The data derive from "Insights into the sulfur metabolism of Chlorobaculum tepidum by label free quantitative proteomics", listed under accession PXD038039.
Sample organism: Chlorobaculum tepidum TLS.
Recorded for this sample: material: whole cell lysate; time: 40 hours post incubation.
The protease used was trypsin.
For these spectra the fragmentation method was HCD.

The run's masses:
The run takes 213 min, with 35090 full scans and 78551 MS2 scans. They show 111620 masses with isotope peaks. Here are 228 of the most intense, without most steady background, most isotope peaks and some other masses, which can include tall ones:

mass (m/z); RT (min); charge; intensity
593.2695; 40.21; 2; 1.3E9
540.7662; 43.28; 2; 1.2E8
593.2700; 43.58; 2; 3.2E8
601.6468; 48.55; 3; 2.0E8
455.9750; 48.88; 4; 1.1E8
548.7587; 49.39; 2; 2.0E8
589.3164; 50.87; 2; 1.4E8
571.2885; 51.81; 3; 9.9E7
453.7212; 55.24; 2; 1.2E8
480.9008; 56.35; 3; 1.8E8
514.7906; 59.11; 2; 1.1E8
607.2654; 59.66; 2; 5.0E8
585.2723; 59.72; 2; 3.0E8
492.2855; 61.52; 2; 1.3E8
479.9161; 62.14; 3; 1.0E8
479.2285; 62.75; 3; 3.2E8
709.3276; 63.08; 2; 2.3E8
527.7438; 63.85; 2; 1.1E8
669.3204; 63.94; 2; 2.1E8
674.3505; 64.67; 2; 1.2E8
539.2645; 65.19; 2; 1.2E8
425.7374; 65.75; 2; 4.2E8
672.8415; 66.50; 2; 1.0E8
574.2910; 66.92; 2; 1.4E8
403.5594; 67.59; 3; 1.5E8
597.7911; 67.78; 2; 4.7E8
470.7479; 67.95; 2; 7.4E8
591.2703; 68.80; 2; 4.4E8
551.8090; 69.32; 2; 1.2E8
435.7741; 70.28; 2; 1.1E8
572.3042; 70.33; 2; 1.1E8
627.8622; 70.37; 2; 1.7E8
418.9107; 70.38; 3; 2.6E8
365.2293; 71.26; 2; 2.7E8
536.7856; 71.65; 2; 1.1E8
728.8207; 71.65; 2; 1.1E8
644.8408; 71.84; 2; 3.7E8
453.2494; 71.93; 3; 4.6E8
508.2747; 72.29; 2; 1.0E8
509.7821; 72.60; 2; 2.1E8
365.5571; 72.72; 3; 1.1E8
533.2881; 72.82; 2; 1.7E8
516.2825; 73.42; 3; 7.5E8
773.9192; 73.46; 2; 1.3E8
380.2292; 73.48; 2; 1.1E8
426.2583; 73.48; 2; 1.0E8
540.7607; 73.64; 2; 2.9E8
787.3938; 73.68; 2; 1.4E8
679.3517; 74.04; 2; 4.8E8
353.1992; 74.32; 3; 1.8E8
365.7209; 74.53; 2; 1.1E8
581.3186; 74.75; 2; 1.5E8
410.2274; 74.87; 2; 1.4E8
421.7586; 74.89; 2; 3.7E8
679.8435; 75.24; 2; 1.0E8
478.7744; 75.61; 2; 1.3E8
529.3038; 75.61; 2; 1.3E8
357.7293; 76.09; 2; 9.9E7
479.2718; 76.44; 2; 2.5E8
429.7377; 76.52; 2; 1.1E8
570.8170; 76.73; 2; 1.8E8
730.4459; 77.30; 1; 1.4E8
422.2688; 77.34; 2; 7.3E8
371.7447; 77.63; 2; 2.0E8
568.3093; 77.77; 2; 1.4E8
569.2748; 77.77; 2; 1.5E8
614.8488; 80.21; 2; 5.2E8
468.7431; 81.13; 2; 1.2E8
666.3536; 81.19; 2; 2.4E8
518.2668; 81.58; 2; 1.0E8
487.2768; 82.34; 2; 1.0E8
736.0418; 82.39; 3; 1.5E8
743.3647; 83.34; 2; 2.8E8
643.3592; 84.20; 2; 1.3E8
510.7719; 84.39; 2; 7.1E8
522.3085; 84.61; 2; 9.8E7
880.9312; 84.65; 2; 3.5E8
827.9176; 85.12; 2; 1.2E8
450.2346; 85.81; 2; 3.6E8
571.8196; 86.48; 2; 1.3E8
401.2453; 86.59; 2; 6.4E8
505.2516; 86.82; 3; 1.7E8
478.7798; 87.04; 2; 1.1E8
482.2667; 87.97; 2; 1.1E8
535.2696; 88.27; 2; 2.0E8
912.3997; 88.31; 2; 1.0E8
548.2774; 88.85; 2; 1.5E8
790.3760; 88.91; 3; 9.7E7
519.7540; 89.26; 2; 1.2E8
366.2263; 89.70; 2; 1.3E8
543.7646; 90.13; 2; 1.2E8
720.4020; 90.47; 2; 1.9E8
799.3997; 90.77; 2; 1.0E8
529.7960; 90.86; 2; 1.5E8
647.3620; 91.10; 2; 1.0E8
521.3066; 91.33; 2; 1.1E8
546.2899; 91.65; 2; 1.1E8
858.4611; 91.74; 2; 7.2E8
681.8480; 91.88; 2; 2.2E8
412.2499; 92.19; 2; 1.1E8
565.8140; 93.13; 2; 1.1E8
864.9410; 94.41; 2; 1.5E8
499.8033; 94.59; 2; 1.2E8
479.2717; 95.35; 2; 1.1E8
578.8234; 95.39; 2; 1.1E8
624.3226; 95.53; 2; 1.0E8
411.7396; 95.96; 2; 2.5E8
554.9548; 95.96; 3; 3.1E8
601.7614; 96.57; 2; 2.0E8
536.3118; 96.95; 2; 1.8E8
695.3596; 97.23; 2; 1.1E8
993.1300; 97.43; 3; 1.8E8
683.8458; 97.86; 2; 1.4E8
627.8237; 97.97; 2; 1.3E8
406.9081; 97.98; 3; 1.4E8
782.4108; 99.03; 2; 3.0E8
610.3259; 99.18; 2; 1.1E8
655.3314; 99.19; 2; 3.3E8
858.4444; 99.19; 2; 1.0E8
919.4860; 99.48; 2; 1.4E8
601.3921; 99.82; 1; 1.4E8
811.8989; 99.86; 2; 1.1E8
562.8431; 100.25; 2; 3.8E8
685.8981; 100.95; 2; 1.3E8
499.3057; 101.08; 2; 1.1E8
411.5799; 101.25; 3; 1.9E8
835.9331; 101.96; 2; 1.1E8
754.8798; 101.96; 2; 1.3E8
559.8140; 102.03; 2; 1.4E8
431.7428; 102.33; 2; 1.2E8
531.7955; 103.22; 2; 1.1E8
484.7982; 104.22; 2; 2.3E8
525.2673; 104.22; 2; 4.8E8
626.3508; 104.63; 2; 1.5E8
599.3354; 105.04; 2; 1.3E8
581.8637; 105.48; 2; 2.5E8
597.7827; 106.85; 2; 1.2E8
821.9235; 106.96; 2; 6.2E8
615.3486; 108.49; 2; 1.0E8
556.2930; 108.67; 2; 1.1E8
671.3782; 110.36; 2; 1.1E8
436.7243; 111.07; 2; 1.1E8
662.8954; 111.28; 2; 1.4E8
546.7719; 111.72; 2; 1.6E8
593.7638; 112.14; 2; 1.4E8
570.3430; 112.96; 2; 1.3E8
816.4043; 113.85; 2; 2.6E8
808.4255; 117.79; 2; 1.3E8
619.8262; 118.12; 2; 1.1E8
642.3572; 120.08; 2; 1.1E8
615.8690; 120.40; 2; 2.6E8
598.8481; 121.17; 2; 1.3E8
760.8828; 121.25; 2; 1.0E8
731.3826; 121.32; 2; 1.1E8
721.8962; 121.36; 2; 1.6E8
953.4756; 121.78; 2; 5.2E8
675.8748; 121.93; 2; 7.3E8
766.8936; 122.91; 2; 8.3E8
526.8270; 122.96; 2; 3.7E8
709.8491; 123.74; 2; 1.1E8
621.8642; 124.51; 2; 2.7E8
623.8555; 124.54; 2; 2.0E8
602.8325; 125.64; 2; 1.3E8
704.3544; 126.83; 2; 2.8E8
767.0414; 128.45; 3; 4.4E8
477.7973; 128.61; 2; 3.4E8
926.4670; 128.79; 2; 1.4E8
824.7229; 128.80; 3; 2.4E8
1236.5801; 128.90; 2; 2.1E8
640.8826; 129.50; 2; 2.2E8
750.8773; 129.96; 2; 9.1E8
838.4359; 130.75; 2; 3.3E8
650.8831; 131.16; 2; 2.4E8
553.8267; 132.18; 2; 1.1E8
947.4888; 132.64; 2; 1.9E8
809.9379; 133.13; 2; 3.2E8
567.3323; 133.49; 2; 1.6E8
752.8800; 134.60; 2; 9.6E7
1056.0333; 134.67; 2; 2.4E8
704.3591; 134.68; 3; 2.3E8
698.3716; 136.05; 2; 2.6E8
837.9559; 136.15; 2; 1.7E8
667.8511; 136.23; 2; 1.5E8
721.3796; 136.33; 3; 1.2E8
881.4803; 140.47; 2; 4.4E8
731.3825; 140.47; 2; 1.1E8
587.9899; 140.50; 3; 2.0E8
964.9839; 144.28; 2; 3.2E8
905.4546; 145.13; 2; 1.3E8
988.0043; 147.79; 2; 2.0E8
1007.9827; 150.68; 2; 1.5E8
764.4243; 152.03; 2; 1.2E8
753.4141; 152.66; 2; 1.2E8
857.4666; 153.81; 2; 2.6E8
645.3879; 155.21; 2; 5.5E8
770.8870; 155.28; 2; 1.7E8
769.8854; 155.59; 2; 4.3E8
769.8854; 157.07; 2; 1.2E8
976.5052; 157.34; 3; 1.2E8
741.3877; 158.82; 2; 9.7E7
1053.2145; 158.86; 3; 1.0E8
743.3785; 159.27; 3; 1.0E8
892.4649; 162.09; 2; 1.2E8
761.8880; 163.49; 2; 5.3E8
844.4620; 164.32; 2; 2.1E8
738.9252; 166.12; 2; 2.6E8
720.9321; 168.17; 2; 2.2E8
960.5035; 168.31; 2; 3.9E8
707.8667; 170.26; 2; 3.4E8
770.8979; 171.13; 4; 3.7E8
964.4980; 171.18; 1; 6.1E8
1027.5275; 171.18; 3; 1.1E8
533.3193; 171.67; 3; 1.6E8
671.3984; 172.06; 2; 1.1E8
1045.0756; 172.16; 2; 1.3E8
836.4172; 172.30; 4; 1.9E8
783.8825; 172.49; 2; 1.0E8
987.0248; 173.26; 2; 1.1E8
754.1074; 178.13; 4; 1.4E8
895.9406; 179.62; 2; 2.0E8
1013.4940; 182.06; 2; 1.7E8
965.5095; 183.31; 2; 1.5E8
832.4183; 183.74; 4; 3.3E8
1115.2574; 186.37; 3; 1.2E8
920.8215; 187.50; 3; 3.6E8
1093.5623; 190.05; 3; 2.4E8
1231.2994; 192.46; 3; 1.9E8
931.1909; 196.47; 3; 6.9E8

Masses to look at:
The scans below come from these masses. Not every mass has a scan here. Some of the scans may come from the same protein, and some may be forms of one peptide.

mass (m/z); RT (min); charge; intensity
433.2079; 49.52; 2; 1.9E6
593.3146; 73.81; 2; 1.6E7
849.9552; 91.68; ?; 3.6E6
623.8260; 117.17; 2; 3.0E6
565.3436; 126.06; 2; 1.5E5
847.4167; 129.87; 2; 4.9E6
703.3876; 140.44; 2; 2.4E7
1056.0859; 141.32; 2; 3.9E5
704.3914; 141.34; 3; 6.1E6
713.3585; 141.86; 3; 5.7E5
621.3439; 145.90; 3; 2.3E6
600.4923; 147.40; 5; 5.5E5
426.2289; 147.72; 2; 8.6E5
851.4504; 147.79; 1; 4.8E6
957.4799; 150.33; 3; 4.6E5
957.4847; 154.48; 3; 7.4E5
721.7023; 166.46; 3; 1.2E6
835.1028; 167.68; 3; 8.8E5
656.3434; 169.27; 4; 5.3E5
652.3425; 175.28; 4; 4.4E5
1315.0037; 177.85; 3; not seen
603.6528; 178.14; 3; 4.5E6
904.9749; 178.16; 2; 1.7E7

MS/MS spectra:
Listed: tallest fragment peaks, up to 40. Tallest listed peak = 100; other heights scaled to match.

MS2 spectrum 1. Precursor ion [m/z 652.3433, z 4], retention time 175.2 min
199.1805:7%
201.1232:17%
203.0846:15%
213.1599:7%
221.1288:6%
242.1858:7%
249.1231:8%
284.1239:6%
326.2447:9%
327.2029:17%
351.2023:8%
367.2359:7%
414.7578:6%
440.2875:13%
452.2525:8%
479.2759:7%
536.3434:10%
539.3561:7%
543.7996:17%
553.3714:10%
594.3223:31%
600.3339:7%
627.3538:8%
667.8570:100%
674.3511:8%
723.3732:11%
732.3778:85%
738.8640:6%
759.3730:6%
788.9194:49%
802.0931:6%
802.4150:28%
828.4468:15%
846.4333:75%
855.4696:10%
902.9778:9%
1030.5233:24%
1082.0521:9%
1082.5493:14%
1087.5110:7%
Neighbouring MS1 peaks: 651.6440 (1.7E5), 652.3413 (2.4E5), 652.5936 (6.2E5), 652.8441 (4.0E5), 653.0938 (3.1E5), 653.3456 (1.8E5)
Annotated peaks: 203.0846 (b2), 221.1288 (internal FT-CO), 242.1858 (internal LK), 249.1231 (internal FT), 414.7578 (y7++), 479.2759 (y8++), 543.7996 (y9++), 594.3223 (y10++), 627.3538 (y5-NH3), 667.8570 (y11++), 674.3511 (b6), 723.3732 (y12-H2O++), 732.3778 (y12++), 788.9194 (y13++), 802.0931 (y20+++), 802.4150 (b7), 846.4333 (y14++), 902.9778 (y15++), 1030.5233 (b9), 1082.0521 (y18++), 1082.5493 (y18++ isotope)
Proposed sequence: AMLKTEQIDLEFTEEAIREIAR (0.99)
Protein: ATP-dependent protease ATPase subunit HslU (hslU, Q8KD63)

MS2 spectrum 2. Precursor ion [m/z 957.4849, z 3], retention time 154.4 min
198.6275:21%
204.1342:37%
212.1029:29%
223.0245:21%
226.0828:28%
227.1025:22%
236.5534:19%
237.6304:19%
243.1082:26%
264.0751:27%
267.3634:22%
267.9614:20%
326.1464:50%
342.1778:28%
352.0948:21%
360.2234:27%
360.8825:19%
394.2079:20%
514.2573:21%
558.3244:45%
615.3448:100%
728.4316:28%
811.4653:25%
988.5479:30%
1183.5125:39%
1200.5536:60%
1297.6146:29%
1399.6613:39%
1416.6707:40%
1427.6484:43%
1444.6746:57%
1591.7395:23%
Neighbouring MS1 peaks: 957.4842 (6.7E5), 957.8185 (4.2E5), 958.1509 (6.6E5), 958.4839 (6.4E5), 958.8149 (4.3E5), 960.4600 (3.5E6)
Annotated peaks: 204.1342 (y2), 212.1029 (internal PN), 226.0828 (b2-NH3), 243.1082 (b2), 326.1464 (internal PNN), 342.1778 (b3), 360.2234 (y4), 558.3244 (y6), 615.3448 (y7), 728.4316 (y8), 811.4653 (y9-CH4SO), 988.5479 (y10), 1183.5125 (b10-NH3), 1200.5536 (b10), 1416.6707 (a12), 1427.6484 (b12-NH3), 1444.6746 (b12)
Proposed sequence: QNVSEELRDEIMPNNIIM(ox)IGPTGVGK (0.90)
Protein: ATP-dependent protease ATPase subunit HslU (hslU, Q8KD63)

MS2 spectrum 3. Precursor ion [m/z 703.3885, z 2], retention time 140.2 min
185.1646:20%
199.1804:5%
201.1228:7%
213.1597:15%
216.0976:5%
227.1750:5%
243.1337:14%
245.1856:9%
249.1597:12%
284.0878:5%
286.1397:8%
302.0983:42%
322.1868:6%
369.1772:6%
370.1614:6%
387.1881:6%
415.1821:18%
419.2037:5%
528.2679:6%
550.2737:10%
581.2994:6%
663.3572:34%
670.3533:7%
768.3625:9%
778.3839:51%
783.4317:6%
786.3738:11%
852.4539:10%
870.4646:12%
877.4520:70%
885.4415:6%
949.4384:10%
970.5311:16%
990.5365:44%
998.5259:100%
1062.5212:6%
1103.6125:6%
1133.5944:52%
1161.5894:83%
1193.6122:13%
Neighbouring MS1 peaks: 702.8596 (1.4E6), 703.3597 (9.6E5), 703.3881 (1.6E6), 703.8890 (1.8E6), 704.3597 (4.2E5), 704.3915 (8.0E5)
Annotated peaks: 185.1646 (a2), 201.1228 (internal LS), 213.1597 (b2), 216.0976 (internal SQ), 227.1750 (y2-H2O), 245.1856 (y2), 286.1397 (internal VAD), 581.2994 (b10++), 670.3533 (b6), 783.4317 (b7), 852.4539 (b8-H2O), 870.4646 (b8), 970.5311 (a9), 990.5365 (y8-NH3), 998.5259 (b9), 1133.5944 (a10), 1161.5894 (b10), 1193.6122 (y10)
Proposed sequence: LVADRDLSQYIL (0.99)
Protein: ATP-dependent protease ATPase subunit HslU (hslU, Q8KD63)
Probable second peptide in the scan: GDELLVDINNFR [z=2] - 302.0983 (b3), 322.1868 (y2), 415.1821 (b4), 528.2679 (b5), 550.2737 (y4), 663.3572 (y5), 778.3839 (y6), 877.4520 (y7), 1103.6125 (y9)

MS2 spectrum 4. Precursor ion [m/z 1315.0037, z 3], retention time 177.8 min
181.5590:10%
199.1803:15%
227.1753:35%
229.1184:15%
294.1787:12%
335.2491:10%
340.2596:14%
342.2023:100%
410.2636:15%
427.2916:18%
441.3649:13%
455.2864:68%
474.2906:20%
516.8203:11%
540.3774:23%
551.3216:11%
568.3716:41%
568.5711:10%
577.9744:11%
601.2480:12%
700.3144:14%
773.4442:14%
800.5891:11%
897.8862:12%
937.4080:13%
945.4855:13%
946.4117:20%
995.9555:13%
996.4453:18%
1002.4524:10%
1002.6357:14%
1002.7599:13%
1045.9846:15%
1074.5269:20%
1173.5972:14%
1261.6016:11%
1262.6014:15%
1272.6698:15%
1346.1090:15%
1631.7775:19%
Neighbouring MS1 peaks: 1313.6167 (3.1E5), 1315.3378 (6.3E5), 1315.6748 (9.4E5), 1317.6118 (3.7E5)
Annotated peaks: 199.1803 (a2), 227.1753 (b2), 229.1184 (internal LD), 294.1787 (internal PPV), 340.2596 (internal ILL), 342.2023 (b3), 427.2916 (a4), 455.2864 (b4), 474.2906 (y4), 540.3774 (a5), 551.3216 (internal PPVSGL), 568.3716 (b5), 773.4442 (y7), 945.4855 (y9), 1074.5269 (y10), 1173.5972 (y11), 1272.6698 (y12), 1631.7775 (y31++)
Proposed sequence: LLDILLPPVSGLEESEHVGDEEEAVVVEGDAEVVVEK (0.90)
Protein: ATP-dependent protease ATPase subunit HslU (hslU, Q8KD63)

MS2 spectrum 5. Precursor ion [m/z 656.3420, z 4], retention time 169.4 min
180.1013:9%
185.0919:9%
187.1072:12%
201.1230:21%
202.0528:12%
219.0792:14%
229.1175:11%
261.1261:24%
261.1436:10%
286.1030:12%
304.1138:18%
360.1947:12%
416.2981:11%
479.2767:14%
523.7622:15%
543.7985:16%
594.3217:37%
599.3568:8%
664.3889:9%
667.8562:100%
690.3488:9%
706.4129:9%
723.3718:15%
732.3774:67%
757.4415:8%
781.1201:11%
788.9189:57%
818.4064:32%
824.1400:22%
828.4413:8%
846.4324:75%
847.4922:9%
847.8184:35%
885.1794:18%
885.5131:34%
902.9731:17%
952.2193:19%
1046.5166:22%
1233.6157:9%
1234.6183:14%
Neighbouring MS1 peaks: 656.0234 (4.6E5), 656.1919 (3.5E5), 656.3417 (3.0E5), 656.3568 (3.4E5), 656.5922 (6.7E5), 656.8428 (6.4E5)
Against scan 1, the neutral mass is about 15.99 Da heavier. The peaks in common include that scan's y8++, y9++, y10++, y11++, y12++, y13++, y14++ and y15++. Moved by the same mass: scan 1's b2 to 219.0792, b6 to 690.3488, b7 to 818.4064, b9 to 1046.5166.
Annotated peaks: 201.1230 (internal ID-CO), 219.0792 (b2), 229.1175 (internal ID), 261.1261 (internal M(ox)L), 479.2767 (y8++), 523.7622 (b9++), 543.7985 (y9++), 594.3217 (y10++), 667.8562 (y11++), 690.3488 (b6), 723.3718 (y12-H2O++), 732.3774 (y12++), 788.9189 (y13++), 818.4064 (b7), 846.4324 (y14++), 902.9731 (y15++), 1046.5166 (b9)
Proposed sequence: AM(ox)LKTEQIDLEFTEEAIREIAR (0.90)
Protein: ATP-dependent protease ATPase subunit HslU (hslU, Q8KD63)

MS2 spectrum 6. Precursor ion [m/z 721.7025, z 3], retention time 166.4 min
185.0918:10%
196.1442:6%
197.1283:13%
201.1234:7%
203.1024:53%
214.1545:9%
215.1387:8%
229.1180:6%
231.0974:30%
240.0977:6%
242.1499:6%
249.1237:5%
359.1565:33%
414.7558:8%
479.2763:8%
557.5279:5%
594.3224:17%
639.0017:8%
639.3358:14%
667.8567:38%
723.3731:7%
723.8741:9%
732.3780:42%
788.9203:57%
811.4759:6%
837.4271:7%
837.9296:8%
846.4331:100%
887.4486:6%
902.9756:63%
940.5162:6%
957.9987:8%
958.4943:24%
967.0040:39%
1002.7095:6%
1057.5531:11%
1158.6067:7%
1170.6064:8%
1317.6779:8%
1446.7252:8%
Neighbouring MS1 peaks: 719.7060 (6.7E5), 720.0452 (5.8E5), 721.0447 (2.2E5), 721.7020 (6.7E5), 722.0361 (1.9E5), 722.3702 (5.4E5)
Against scan 1, this peptide measures about 443.26 Da lighter. Shared peaks include that scan's y7++, y8++, y10++, y11++, y12++, y13++, y14++ and y15++. Moved by the same mass: scan 1's b6 to 231.0974 (b2 here), b7 to 359.1565 (b3 here).
Annotated peaks: 201.1234 (internal ID-CO), 203.1024 (a2), 214.1545 (internal QI-CO), 229.1180 (internal ID), 231.0974 (b2), 242.1499 (internal QI), 249.1237 (internal FT), 359.1565 (b3), 414.7558 (y7++), 479.2763 (y8++), 594.3224 (y10++), 667.8567 (y11++), 723.3731 (y12-H2O++), 723.8741 (y12-H2O++ isotope), 732.3780 (y12++), 788.9203 (y13++), 811.4759 (y7-NH3), 837.4271 (y14-H2O++), 837.9296 (y14-H2O++ isotope), 846.4331 (y14++), 902.9756 (y15++), 940.5162 (y8-NH3), 957.9987 (y16-H2O++), 958.4943 (y16-NH3++), 967.0040 (y16++), 1170.6064 (y10-NH3), 1317.6779 (y11-NH3), 1446.7252 (y12-NH3)
Proposed sequence: TEQIDLEFTEEAIREIAR (0.99)
Protein: ATP-dependent protease ATPase subunit HslU (hslU, Q8KD63)

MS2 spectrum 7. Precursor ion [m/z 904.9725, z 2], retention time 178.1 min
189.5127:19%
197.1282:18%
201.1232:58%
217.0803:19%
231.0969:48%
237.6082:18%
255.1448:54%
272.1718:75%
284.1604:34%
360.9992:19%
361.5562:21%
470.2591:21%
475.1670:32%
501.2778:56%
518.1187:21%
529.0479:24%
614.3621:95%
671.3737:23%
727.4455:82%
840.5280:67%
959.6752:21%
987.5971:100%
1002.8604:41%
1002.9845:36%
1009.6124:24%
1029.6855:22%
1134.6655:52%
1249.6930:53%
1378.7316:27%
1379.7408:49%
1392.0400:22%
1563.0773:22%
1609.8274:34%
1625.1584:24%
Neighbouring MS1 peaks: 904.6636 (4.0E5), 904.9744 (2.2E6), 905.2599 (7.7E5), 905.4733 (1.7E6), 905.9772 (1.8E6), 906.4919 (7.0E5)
Annotated peaks: 201.1232 (b2), 231.0969 (internal TE), 255.1448 (y2-NH3), 272.1718 (y2), 284.1604 (b3-H2O), 475.1670 (internal TEED), 501.2778 (y4), 614.3621 (y5), 727.4455 (y6), 840.5280 (y7), 987.5971 (y8), 1134.6655 (y9), 1249.6930 (y10), 1378.7316 (y11)
Proposed sequence: SLTEEDFFLILTQPR (0.99)
Protein: ATP-dependent protease ATPase subunit HslU (hslU, Q8KD63)

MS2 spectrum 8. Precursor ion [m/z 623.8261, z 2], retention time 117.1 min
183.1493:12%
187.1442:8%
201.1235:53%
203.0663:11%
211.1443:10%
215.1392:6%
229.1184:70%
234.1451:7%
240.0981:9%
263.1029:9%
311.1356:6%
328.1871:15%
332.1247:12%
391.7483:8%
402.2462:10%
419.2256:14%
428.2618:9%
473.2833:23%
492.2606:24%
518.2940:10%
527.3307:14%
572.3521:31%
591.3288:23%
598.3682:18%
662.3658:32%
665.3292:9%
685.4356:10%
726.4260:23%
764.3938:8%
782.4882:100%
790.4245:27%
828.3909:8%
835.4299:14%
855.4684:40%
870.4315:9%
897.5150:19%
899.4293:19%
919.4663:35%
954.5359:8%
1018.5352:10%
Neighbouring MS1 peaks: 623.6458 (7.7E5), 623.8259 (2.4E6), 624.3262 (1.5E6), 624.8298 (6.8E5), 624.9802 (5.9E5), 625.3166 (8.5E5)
Annotated peaks: 201.1235 (a2), 229.1184 (b2), 328.1871 (b3), 428.2618 (y4-CH4SO), 492.2606 (y4), 527.3307 (y5-CH4SO), 591.3288 (y5), 598.3682 (y6-CH4SO), 662.3658 (y6), 726.4260 (y7-CH4SO), 790.4245 (y7), 855.4684 (y8-CH4SO), 919.4663 (y8), 954.5359 (y9-CH4SO), 1018.5352 (y9)
Proposed sequence: DLVEQAVAM(ox)VR (0.98)
Protein: ATP-dependent protease ATPase subunit HslU (hslU, Q8KD63)
Probable second peptide in the scan: LTDAQVGNAVAYM(ox)VGQSK [z=3] - 215.1392 (b2), 234.1451 (y2), 419.2256 (y4), 518.2940 (y5), 665.3292 (y6), 828.3909 (y7), 870.4315 (b9), 899.4293 (y8)

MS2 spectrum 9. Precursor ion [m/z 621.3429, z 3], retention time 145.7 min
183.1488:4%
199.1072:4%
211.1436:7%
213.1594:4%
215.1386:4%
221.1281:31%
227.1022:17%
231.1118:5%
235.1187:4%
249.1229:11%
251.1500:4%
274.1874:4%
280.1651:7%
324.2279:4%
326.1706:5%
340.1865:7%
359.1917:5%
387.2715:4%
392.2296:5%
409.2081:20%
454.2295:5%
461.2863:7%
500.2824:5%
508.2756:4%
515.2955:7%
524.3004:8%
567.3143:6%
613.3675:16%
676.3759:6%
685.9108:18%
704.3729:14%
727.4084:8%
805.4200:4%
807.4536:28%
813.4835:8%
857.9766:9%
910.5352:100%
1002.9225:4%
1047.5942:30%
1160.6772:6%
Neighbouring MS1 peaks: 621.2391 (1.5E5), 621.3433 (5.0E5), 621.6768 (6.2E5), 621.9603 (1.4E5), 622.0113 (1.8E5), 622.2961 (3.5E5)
Annotated peaks: 183.1488 (internal PL-CO), 199.1072 (internal EP-CO), 211.1436 (internal PL), 213.1594 (internal LV), 221.1281 (a2), 227.1022 (internal EP), 231.1118 (b2-H2O), 235.1187 (internal HP), 249.1229 (b2), 251.1500 (internal LH), 274.1874 (y2), 324.2279 (internal PLL), 340.1865 (internal EPL), 387.2715 (y3), 461.2863 (internal PLLH), 515.2955 (y9-H2O++), 524.3004 (y9++), 613.3675 (y5), 685.9108 (y12++), 807.4536 (y15++), 813.4835 (y7), 857.9766 (y16++), 910.5352 (y8), 1047.5942 (y9), 1160.6772 (y10)
Proposed sequence: FTGGEPLLHPSIPELVR (0.99)
Protein: GTP 3',8-cyclase (moaA, P59038)

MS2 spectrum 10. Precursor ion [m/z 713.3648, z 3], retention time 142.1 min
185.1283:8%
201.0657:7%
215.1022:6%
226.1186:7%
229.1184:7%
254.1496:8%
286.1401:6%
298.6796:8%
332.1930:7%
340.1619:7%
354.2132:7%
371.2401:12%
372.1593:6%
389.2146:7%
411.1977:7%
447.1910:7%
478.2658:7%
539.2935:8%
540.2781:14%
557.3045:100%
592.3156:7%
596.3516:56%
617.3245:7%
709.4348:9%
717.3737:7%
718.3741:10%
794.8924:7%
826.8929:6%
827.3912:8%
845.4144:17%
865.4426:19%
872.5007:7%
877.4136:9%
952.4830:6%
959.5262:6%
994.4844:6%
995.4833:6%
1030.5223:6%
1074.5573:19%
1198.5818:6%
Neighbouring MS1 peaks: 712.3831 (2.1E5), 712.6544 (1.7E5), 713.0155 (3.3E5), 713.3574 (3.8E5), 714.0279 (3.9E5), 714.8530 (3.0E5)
Annotated peaks: 617.3245 (y5), 718.3741 (y6), 865.4426 (y7), 994.4844 (y8), 995.4833 (y8 isotope), 1030.5223 (b9)
Proposed sequence: AMLKTEQIDLEFTEEAIR selected as M+1 (0.90)
Protein: ATP-dependent protease ATPase subunit HslU (hslU, Q8KD63)

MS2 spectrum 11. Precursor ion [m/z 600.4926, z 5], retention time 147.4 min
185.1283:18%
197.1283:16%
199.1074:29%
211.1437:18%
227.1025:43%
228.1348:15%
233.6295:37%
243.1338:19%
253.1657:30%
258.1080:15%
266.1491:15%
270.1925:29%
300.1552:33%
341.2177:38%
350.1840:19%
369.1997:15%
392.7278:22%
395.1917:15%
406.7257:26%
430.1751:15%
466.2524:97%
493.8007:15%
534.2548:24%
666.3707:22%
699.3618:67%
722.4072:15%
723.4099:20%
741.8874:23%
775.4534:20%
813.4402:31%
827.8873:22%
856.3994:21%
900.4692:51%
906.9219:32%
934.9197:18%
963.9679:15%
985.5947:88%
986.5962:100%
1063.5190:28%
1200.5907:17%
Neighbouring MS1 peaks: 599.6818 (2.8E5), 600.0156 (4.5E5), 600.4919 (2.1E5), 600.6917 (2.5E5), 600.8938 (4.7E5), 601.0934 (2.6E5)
Annotated peaks: 185.1283 (b2), 233.6295 (y4++), 258.1080 (internal ADA), 300.1552 (b3), 369.1997 (y3), 430.1751 (internal EHY), 466.2524 (y4), 534.2548 (b5), 666.3707 (y6), 813.4402 (y7), 827.8873 (y14++), 856.3994 (y15++), 900.4692 (y8), 906.9219 (y16++), 1200.5907 (y10)
Proposed sequence: LADAYPELEAITGHSTEHYSFSLPGHR (0.99)
Protein: GTP 3',8-cyclase (moaA, P59038)

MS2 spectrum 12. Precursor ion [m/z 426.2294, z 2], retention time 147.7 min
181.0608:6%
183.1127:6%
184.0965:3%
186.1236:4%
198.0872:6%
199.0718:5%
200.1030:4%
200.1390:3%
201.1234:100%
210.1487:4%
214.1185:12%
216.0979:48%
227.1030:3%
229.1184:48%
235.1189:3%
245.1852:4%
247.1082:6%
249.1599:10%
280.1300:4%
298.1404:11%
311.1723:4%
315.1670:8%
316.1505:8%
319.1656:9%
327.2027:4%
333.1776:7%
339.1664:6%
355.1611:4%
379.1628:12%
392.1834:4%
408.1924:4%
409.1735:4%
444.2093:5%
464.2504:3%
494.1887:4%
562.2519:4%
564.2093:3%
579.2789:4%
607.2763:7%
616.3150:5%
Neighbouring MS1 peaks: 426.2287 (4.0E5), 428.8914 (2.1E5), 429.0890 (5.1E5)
Against scan 3, the neutral mass is about 554.32 Da lighter. Shared peaks include that scan's y2. Moved by the same mass: that scan's b7 to 229.1184 (b2 here), b8 to 316.1505 (b3 here), b9 to 444.2093 (b4 here), b10 to 607.2763 (b5 here).
Annotated peaks: 198.0872 (internal SQ-H2O), 201.1234 (a2), 216.0979 (internal SQ), 229.1184 (b2), 245.1852 (y2), 298.1404 (b3-H2O), 316.1505 (b3), 379.1628 (internal SQY), 444.2093 (b4), 579.2789 (a5), 607.2763 (b5)
Proposed sequence: DLSQYIL (0.90)
Protein: ATP-dependent protease ATPase subunit HslU (hslU, Q8KD63)

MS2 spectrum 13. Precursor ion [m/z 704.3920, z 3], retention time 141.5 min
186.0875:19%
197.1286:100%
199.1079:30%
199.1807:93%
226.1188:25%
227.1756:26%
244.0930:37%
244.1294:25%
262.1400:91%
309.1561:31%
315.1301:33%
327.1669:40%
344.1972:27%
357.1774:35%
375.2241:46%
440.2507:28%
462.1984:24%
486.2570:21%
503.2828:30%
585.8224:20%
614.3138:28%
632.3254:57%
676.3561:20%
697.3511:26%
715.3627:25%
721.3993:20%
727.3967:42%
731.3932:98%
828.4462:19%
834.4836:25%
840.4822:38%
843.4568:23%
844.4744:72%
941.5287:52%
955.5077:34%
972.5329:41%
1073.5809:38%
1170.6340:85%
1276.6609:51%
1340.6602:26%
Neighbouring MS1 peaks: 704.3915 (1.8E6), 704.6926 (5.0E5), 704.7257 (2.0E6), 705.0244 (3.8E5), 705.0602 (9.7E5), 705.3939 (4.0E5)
Annotated peaks: 199.1079 (internal TP), 199.1807 (a2), 227.1756 (b2), 244.1294 (y2-H2O), 262.1400 (y2), 309.1561 (internal PTQ-H2O), 327.1669 (internal PTQ), 357.1774 (internal VEQ), 375.2241 (y3), 440.2507 (internal QLTP), 486.2570 (y4-NH3), 503.2828 (y4), 585.8224 (y10++), 614.3138 (y5-H2O), 632.3254 (y5), 727.3967 (b6), 731.3932 (y6), 840.4822 (b7), 844.4744 (y7), 941.5287 (b8), 955.5077 (y8-NH3), 972.5329 (y8), 1073.5809 (y9), 1170.6340 (y10)
Proposed sequence: LIDKEQLTPTQIVEQLDK (0.99)
Protein: ATP-dependent protease ATPase subunit HslU (hslU, Q8KD63)

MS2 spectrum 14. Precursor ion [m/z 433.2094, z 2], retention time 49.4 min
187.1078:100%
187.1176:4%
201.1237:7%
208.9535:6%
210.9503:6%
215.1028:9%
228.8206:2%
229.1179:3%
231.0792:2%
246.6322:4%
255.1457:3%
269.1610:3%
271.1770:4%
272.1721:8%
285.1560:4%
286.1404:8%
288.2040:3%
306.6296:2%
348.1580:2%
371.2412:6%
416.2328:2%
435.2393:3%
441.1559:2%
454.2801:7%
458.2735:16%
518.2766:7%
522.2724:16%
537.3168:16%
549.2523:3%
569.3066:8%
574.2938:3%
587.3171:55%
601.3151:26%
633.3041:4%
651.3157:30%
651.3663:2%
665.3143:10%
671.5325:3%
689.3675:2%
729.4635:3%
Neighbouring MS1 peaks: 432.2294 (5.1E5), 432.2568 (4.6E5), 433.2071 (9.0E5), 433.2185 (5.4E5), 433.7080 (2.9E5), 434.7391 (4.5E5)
Annotated peaks: 187.1078 (a2), 215.1028 (b2), 229.1179 (internal VE), 271.1770 (y2-NH3), 288.2040 (y2), 435.2393 (y3), 458.2735 (y4-CH4SO), 522.2724 (y4), 587.3171 (y5-CH4SO), 633.3041 (y5-H2O), 651.3157 (y5)
Proposed sequence: DVESM(ox)IR (0.99)
Protein: ATP-dependent protease ATPase subunit HslU (hslU, Q8KD63)
Probable second peptide in the scan: SIM(ox)M(ox)VPR [z=2] - 201.1237 (b2), 272.1721 (y2), 348.1580 (b3), 371.2412 (y3), 518.2766 (y4), 665.3143 (y5)

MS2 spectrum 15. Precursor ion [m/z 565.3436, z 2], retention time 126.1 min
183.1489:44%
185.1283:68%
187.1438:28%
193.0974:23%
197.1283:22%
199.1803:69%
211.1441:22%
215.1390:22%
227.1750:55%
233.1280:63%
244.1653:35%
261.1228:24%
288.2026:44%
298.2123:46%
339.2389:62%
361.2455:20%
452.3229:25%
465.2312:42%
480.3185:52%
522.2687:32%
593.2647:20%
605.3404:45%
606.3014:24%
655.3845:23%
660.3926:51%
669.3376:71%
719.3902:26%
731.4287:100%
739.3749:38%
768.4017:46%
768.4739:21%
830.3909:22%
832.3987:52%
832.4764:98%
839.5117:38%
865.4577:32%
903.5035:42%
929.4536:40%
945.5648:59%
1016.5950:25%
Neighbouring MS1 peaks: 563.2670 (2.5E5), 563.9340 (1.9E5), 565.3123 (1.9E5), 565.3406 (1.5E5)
Annotated peaks: 199.1803 (a2), 227.1750 (b2), 298.2123 (b3), 606.3014 (y6), 655.3845 (y7-CH4SO), 719.3902 (y7), 768.4739 (y8-CH4SO), 832.4764 (y8), 839.5117 (y9-CH4SO), 903.5035 (y9), 1016.5950 (y10)
Proposed sequence: LIALLAGM(ox)GVR (0.99)
Protein: GTP 3',8-cyclase (moaA, P59038)

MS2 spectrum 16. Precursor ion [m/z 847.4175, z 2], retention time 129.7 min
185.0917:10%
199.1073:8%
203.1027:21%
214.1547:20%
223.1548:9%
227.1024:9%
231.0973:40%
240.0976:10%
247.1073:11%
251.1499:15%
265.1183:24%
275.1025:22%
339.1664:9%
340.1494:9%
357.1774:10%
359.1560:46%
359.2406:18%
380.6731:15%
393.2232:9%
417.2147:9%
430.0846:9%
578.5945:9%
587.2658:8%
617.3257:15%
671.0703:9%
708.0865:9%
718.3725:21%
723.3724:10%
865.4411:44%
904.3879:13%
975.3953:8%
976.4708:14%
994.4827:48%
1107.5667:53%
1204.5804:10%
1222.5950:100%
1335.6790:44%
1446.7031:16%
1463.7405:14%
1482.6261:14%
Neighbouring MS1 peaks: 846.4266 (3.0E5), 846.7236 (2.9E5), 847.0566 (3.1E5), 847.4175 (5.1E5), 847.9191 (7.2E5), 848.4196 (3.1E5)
Annotated peaks: 203.1027 (a2), 231.0973 (b2), 357.1774 (internal QID), 359.1560 (b3), 359.2406 (y3), 587.2658 (b5), 617.3257 (y5), 718.3725 (y6), 723.3724 (y12-H2O++), 865.4411 (y7), 976.4708 (b8), 994.4827 (y8), 1107.5667 (y9), 1204.5804 (y10-H2O), 1222.5950 (y10), 1335.6790 (y11), 1446.7031 (y12-NH3), 1463.7405 (y12)
Proposed sequence: TEQIDLEFTEEAIR (0.99)
Protein: ATP-dependent protease ATPase subunit HslU (hslU, Q8KD63)

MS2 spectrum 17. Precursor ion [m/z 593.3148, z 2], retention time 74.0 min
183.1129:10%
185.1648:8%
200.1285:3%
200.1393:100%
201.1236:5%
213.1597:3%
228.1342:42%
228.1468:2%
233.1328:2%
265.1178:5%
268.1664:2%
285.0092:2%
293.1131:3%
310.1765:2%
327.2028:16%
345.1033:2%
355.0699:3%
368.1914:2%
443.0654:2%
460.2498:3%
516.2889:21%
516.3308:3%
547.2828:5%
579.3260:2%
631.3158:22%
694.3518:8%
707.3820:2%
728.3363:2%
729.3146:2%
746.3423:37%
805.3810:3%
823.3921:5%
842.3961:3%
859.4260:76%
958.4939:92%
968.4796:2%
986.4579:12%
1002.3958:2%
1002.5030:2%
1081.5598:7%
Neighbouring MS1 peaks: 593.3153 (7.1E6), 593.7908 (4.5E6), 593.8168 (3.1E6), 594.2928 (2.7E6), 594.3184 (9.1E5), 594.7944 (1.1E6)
Annotated peaks: 185.1648 (internal IV-CO), 200.1393 (a2), 213.1597 (internal IV), 228.1342 (b2), 310.1765 (b3-NH3), 327.2028 (b3), 345.1033 (internal DDN), 516.2889 (y4), 631.3158 (y5), 728.3363 (y6-H2O), 729.3146 (y6-NH3), 746.3423 (y6), 842.3961 (y7-NH3), 859.4260 (y7), 958.4939 (y8)
Proposed sequence: NIVIDDNQVR (0.99)
Protein: ATP-dependent protease ATPase subunit HslU (hslU, Q8KD63)
Probable second peptide in the scan: SIYEFSNQAK [z=2] - 201.1236 (b2), 460.2498 (y4), 547.2828 (y5), 694.3518 (y6), 823.3921 (y7), 986.4579 (y8)

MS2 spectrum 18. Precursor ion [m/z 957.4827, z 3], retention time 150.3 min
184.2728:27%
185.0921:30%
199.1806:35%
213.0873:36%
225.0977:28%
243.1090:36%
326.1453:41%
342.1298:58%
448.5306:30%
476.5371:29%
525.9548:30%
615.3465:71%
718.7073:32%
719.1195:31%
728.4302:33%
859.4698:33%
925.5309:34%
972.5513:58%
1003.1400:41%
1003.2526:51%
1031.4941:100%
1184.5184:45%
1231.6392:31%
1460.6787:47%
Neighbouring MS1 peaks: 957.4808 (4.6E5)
The same precursor as scan 2, but 4 min earlier. A modification may sit on another residue here, which would move the fragments between the two sites. Shared peaks include scan 2's b2, y7 and y8.
Annotated peaks: 225.0977 (b2-H2O), 243.1090 (b2), 326.1453 (internal PNN), 615.3465 (y7), 728.4302 (y8), 859.4698 (y9), 972.5513 (y10), 1460.6787 (b12)
Proposed sequence: QNVSEELRDEIM(ox)PNNIIMIGPTGVGK (0.60)
Protein: ATP-dependent protease ATPase subunit HslU (hslU, Q8KD63), if the peptide is right

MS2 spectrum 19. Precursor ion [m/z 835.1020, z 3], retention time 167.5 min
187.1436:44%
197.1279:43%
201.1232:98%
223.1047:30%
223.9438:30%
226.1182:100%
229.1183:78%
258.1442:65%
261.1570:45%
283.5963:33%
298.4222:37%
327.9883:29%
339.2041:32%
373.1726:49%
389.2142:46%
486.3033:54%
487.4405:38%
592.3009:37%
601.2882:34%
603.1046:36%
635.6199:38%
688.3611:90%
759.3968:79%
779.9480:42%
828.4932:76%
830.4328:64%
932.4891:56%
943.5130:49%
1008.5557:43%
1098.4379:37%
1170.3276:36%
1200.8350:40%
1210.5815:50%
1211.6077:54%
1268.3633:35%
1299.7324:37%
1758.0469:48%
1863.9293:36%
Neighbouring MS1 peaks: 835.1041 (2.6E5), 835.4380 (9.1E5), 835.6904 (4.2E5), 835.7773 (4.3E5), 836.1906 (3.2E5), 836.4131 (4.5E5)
Annotated peaks: 201.1232 (a2), 229.1183 (b2), 258.1442 (internal SGI), 261.1570 (y3), 373.1726 (internal DSGI), 389.2142 (y5), 601.2882 (b6), 688.3611 (y8), 759.3968 (y9), 830.4328 (y10), 943.5130 (y11), 1008.5557 (y20++), 1299.7324 (y14)
Proposed sequence: VEDSGIVFIDEIDKIAAPTTGAGGK (0.90)
Protein: ATP-dependent protease ATPase subunit HslU (hslU, Q8KD63)

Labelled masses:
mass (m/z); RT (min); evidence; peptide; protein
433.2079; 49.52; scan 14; DVESM(ox)IR; hslU
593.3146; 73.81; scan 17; NIVIDDNQVR; hslU
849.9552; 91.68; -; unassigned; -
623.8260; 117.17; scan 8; DLVEQAVAM(ox)VR; hslU
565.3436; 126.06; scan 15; LIALLAGM(ox)GVR; moaA
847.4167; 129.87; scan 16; TEQIDLEFTEEAIR; hslU
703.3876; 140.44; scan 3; LVADRDLSQYIL; hslU
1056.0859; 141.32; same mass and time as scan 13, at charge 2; LIDKEQLTPTQIVEQLDK; hslU
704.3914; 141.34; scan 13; LIDKEQLTPTQIVEQLDK; hslU
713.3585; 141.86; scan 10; AMLKTEQIDLEFTEEAIR selected as M+1; hslU
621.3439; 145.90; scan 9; FTGGEPLLHPSIPELVR; moaA
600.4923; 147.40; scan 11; LADAYPELEAITGHSTEHYSFSLPGHR; moaA
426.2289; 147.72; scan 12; DLSQYIL; hslU
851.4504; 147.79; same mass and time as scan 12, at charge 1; DLSQYIL; hslU
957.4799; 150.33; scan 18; QNVSEELRDEIM(ox)PNNIIMIGPTGVGK (uncertain); hslU, if the peptide is right
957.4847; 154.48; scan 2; QNVSEELRDEIMPNNIIM(ox)IGPTGVGK; hslU
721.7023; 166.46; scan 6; TEQIDLEFTEEAIREIAR; hslU
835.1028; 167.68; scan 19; VEDSGIVFIDEIDKIAAPTTGAGGK; hslU
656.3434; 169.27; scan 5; AM(ox)LKTEQIDLEFTEEAIREIAR; hslU
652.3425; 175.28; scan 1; AMLKTEQIDLEFTEEAIREIAR; hslU
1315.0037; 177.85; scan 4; LLDILLPPVSGLEESEHVGDEEEAVVVEGDAEVVVEK; hslU
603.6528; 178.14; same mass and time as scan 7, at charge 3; SLTEEDFFLILTQPR; hslU
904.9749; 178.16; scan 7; SLTEEDFFLILTQPR; hslU

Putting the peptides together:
- Scans 1, 2, 3, 4, 5, 6, 7, 8, 10, 12, 13, 14, 16, 17 and 19: 14 peptides of ATP-dependent protease ATPase subunit HslU (hslU, Q8KD63). These scans cover residues 14-31, 54-79, 111-128, 147-183, 287-311, 377-391, 400-421, 465-474 and 480-491 of its 491 residues. Scan 18 may belong here too.
- Scans 9, 11 and 15: 3 peptides of GTP 3',8-cyclase (moaA, P59038). These scans cover residues 57-67, 71-87 and 219-245 of its 330 residues.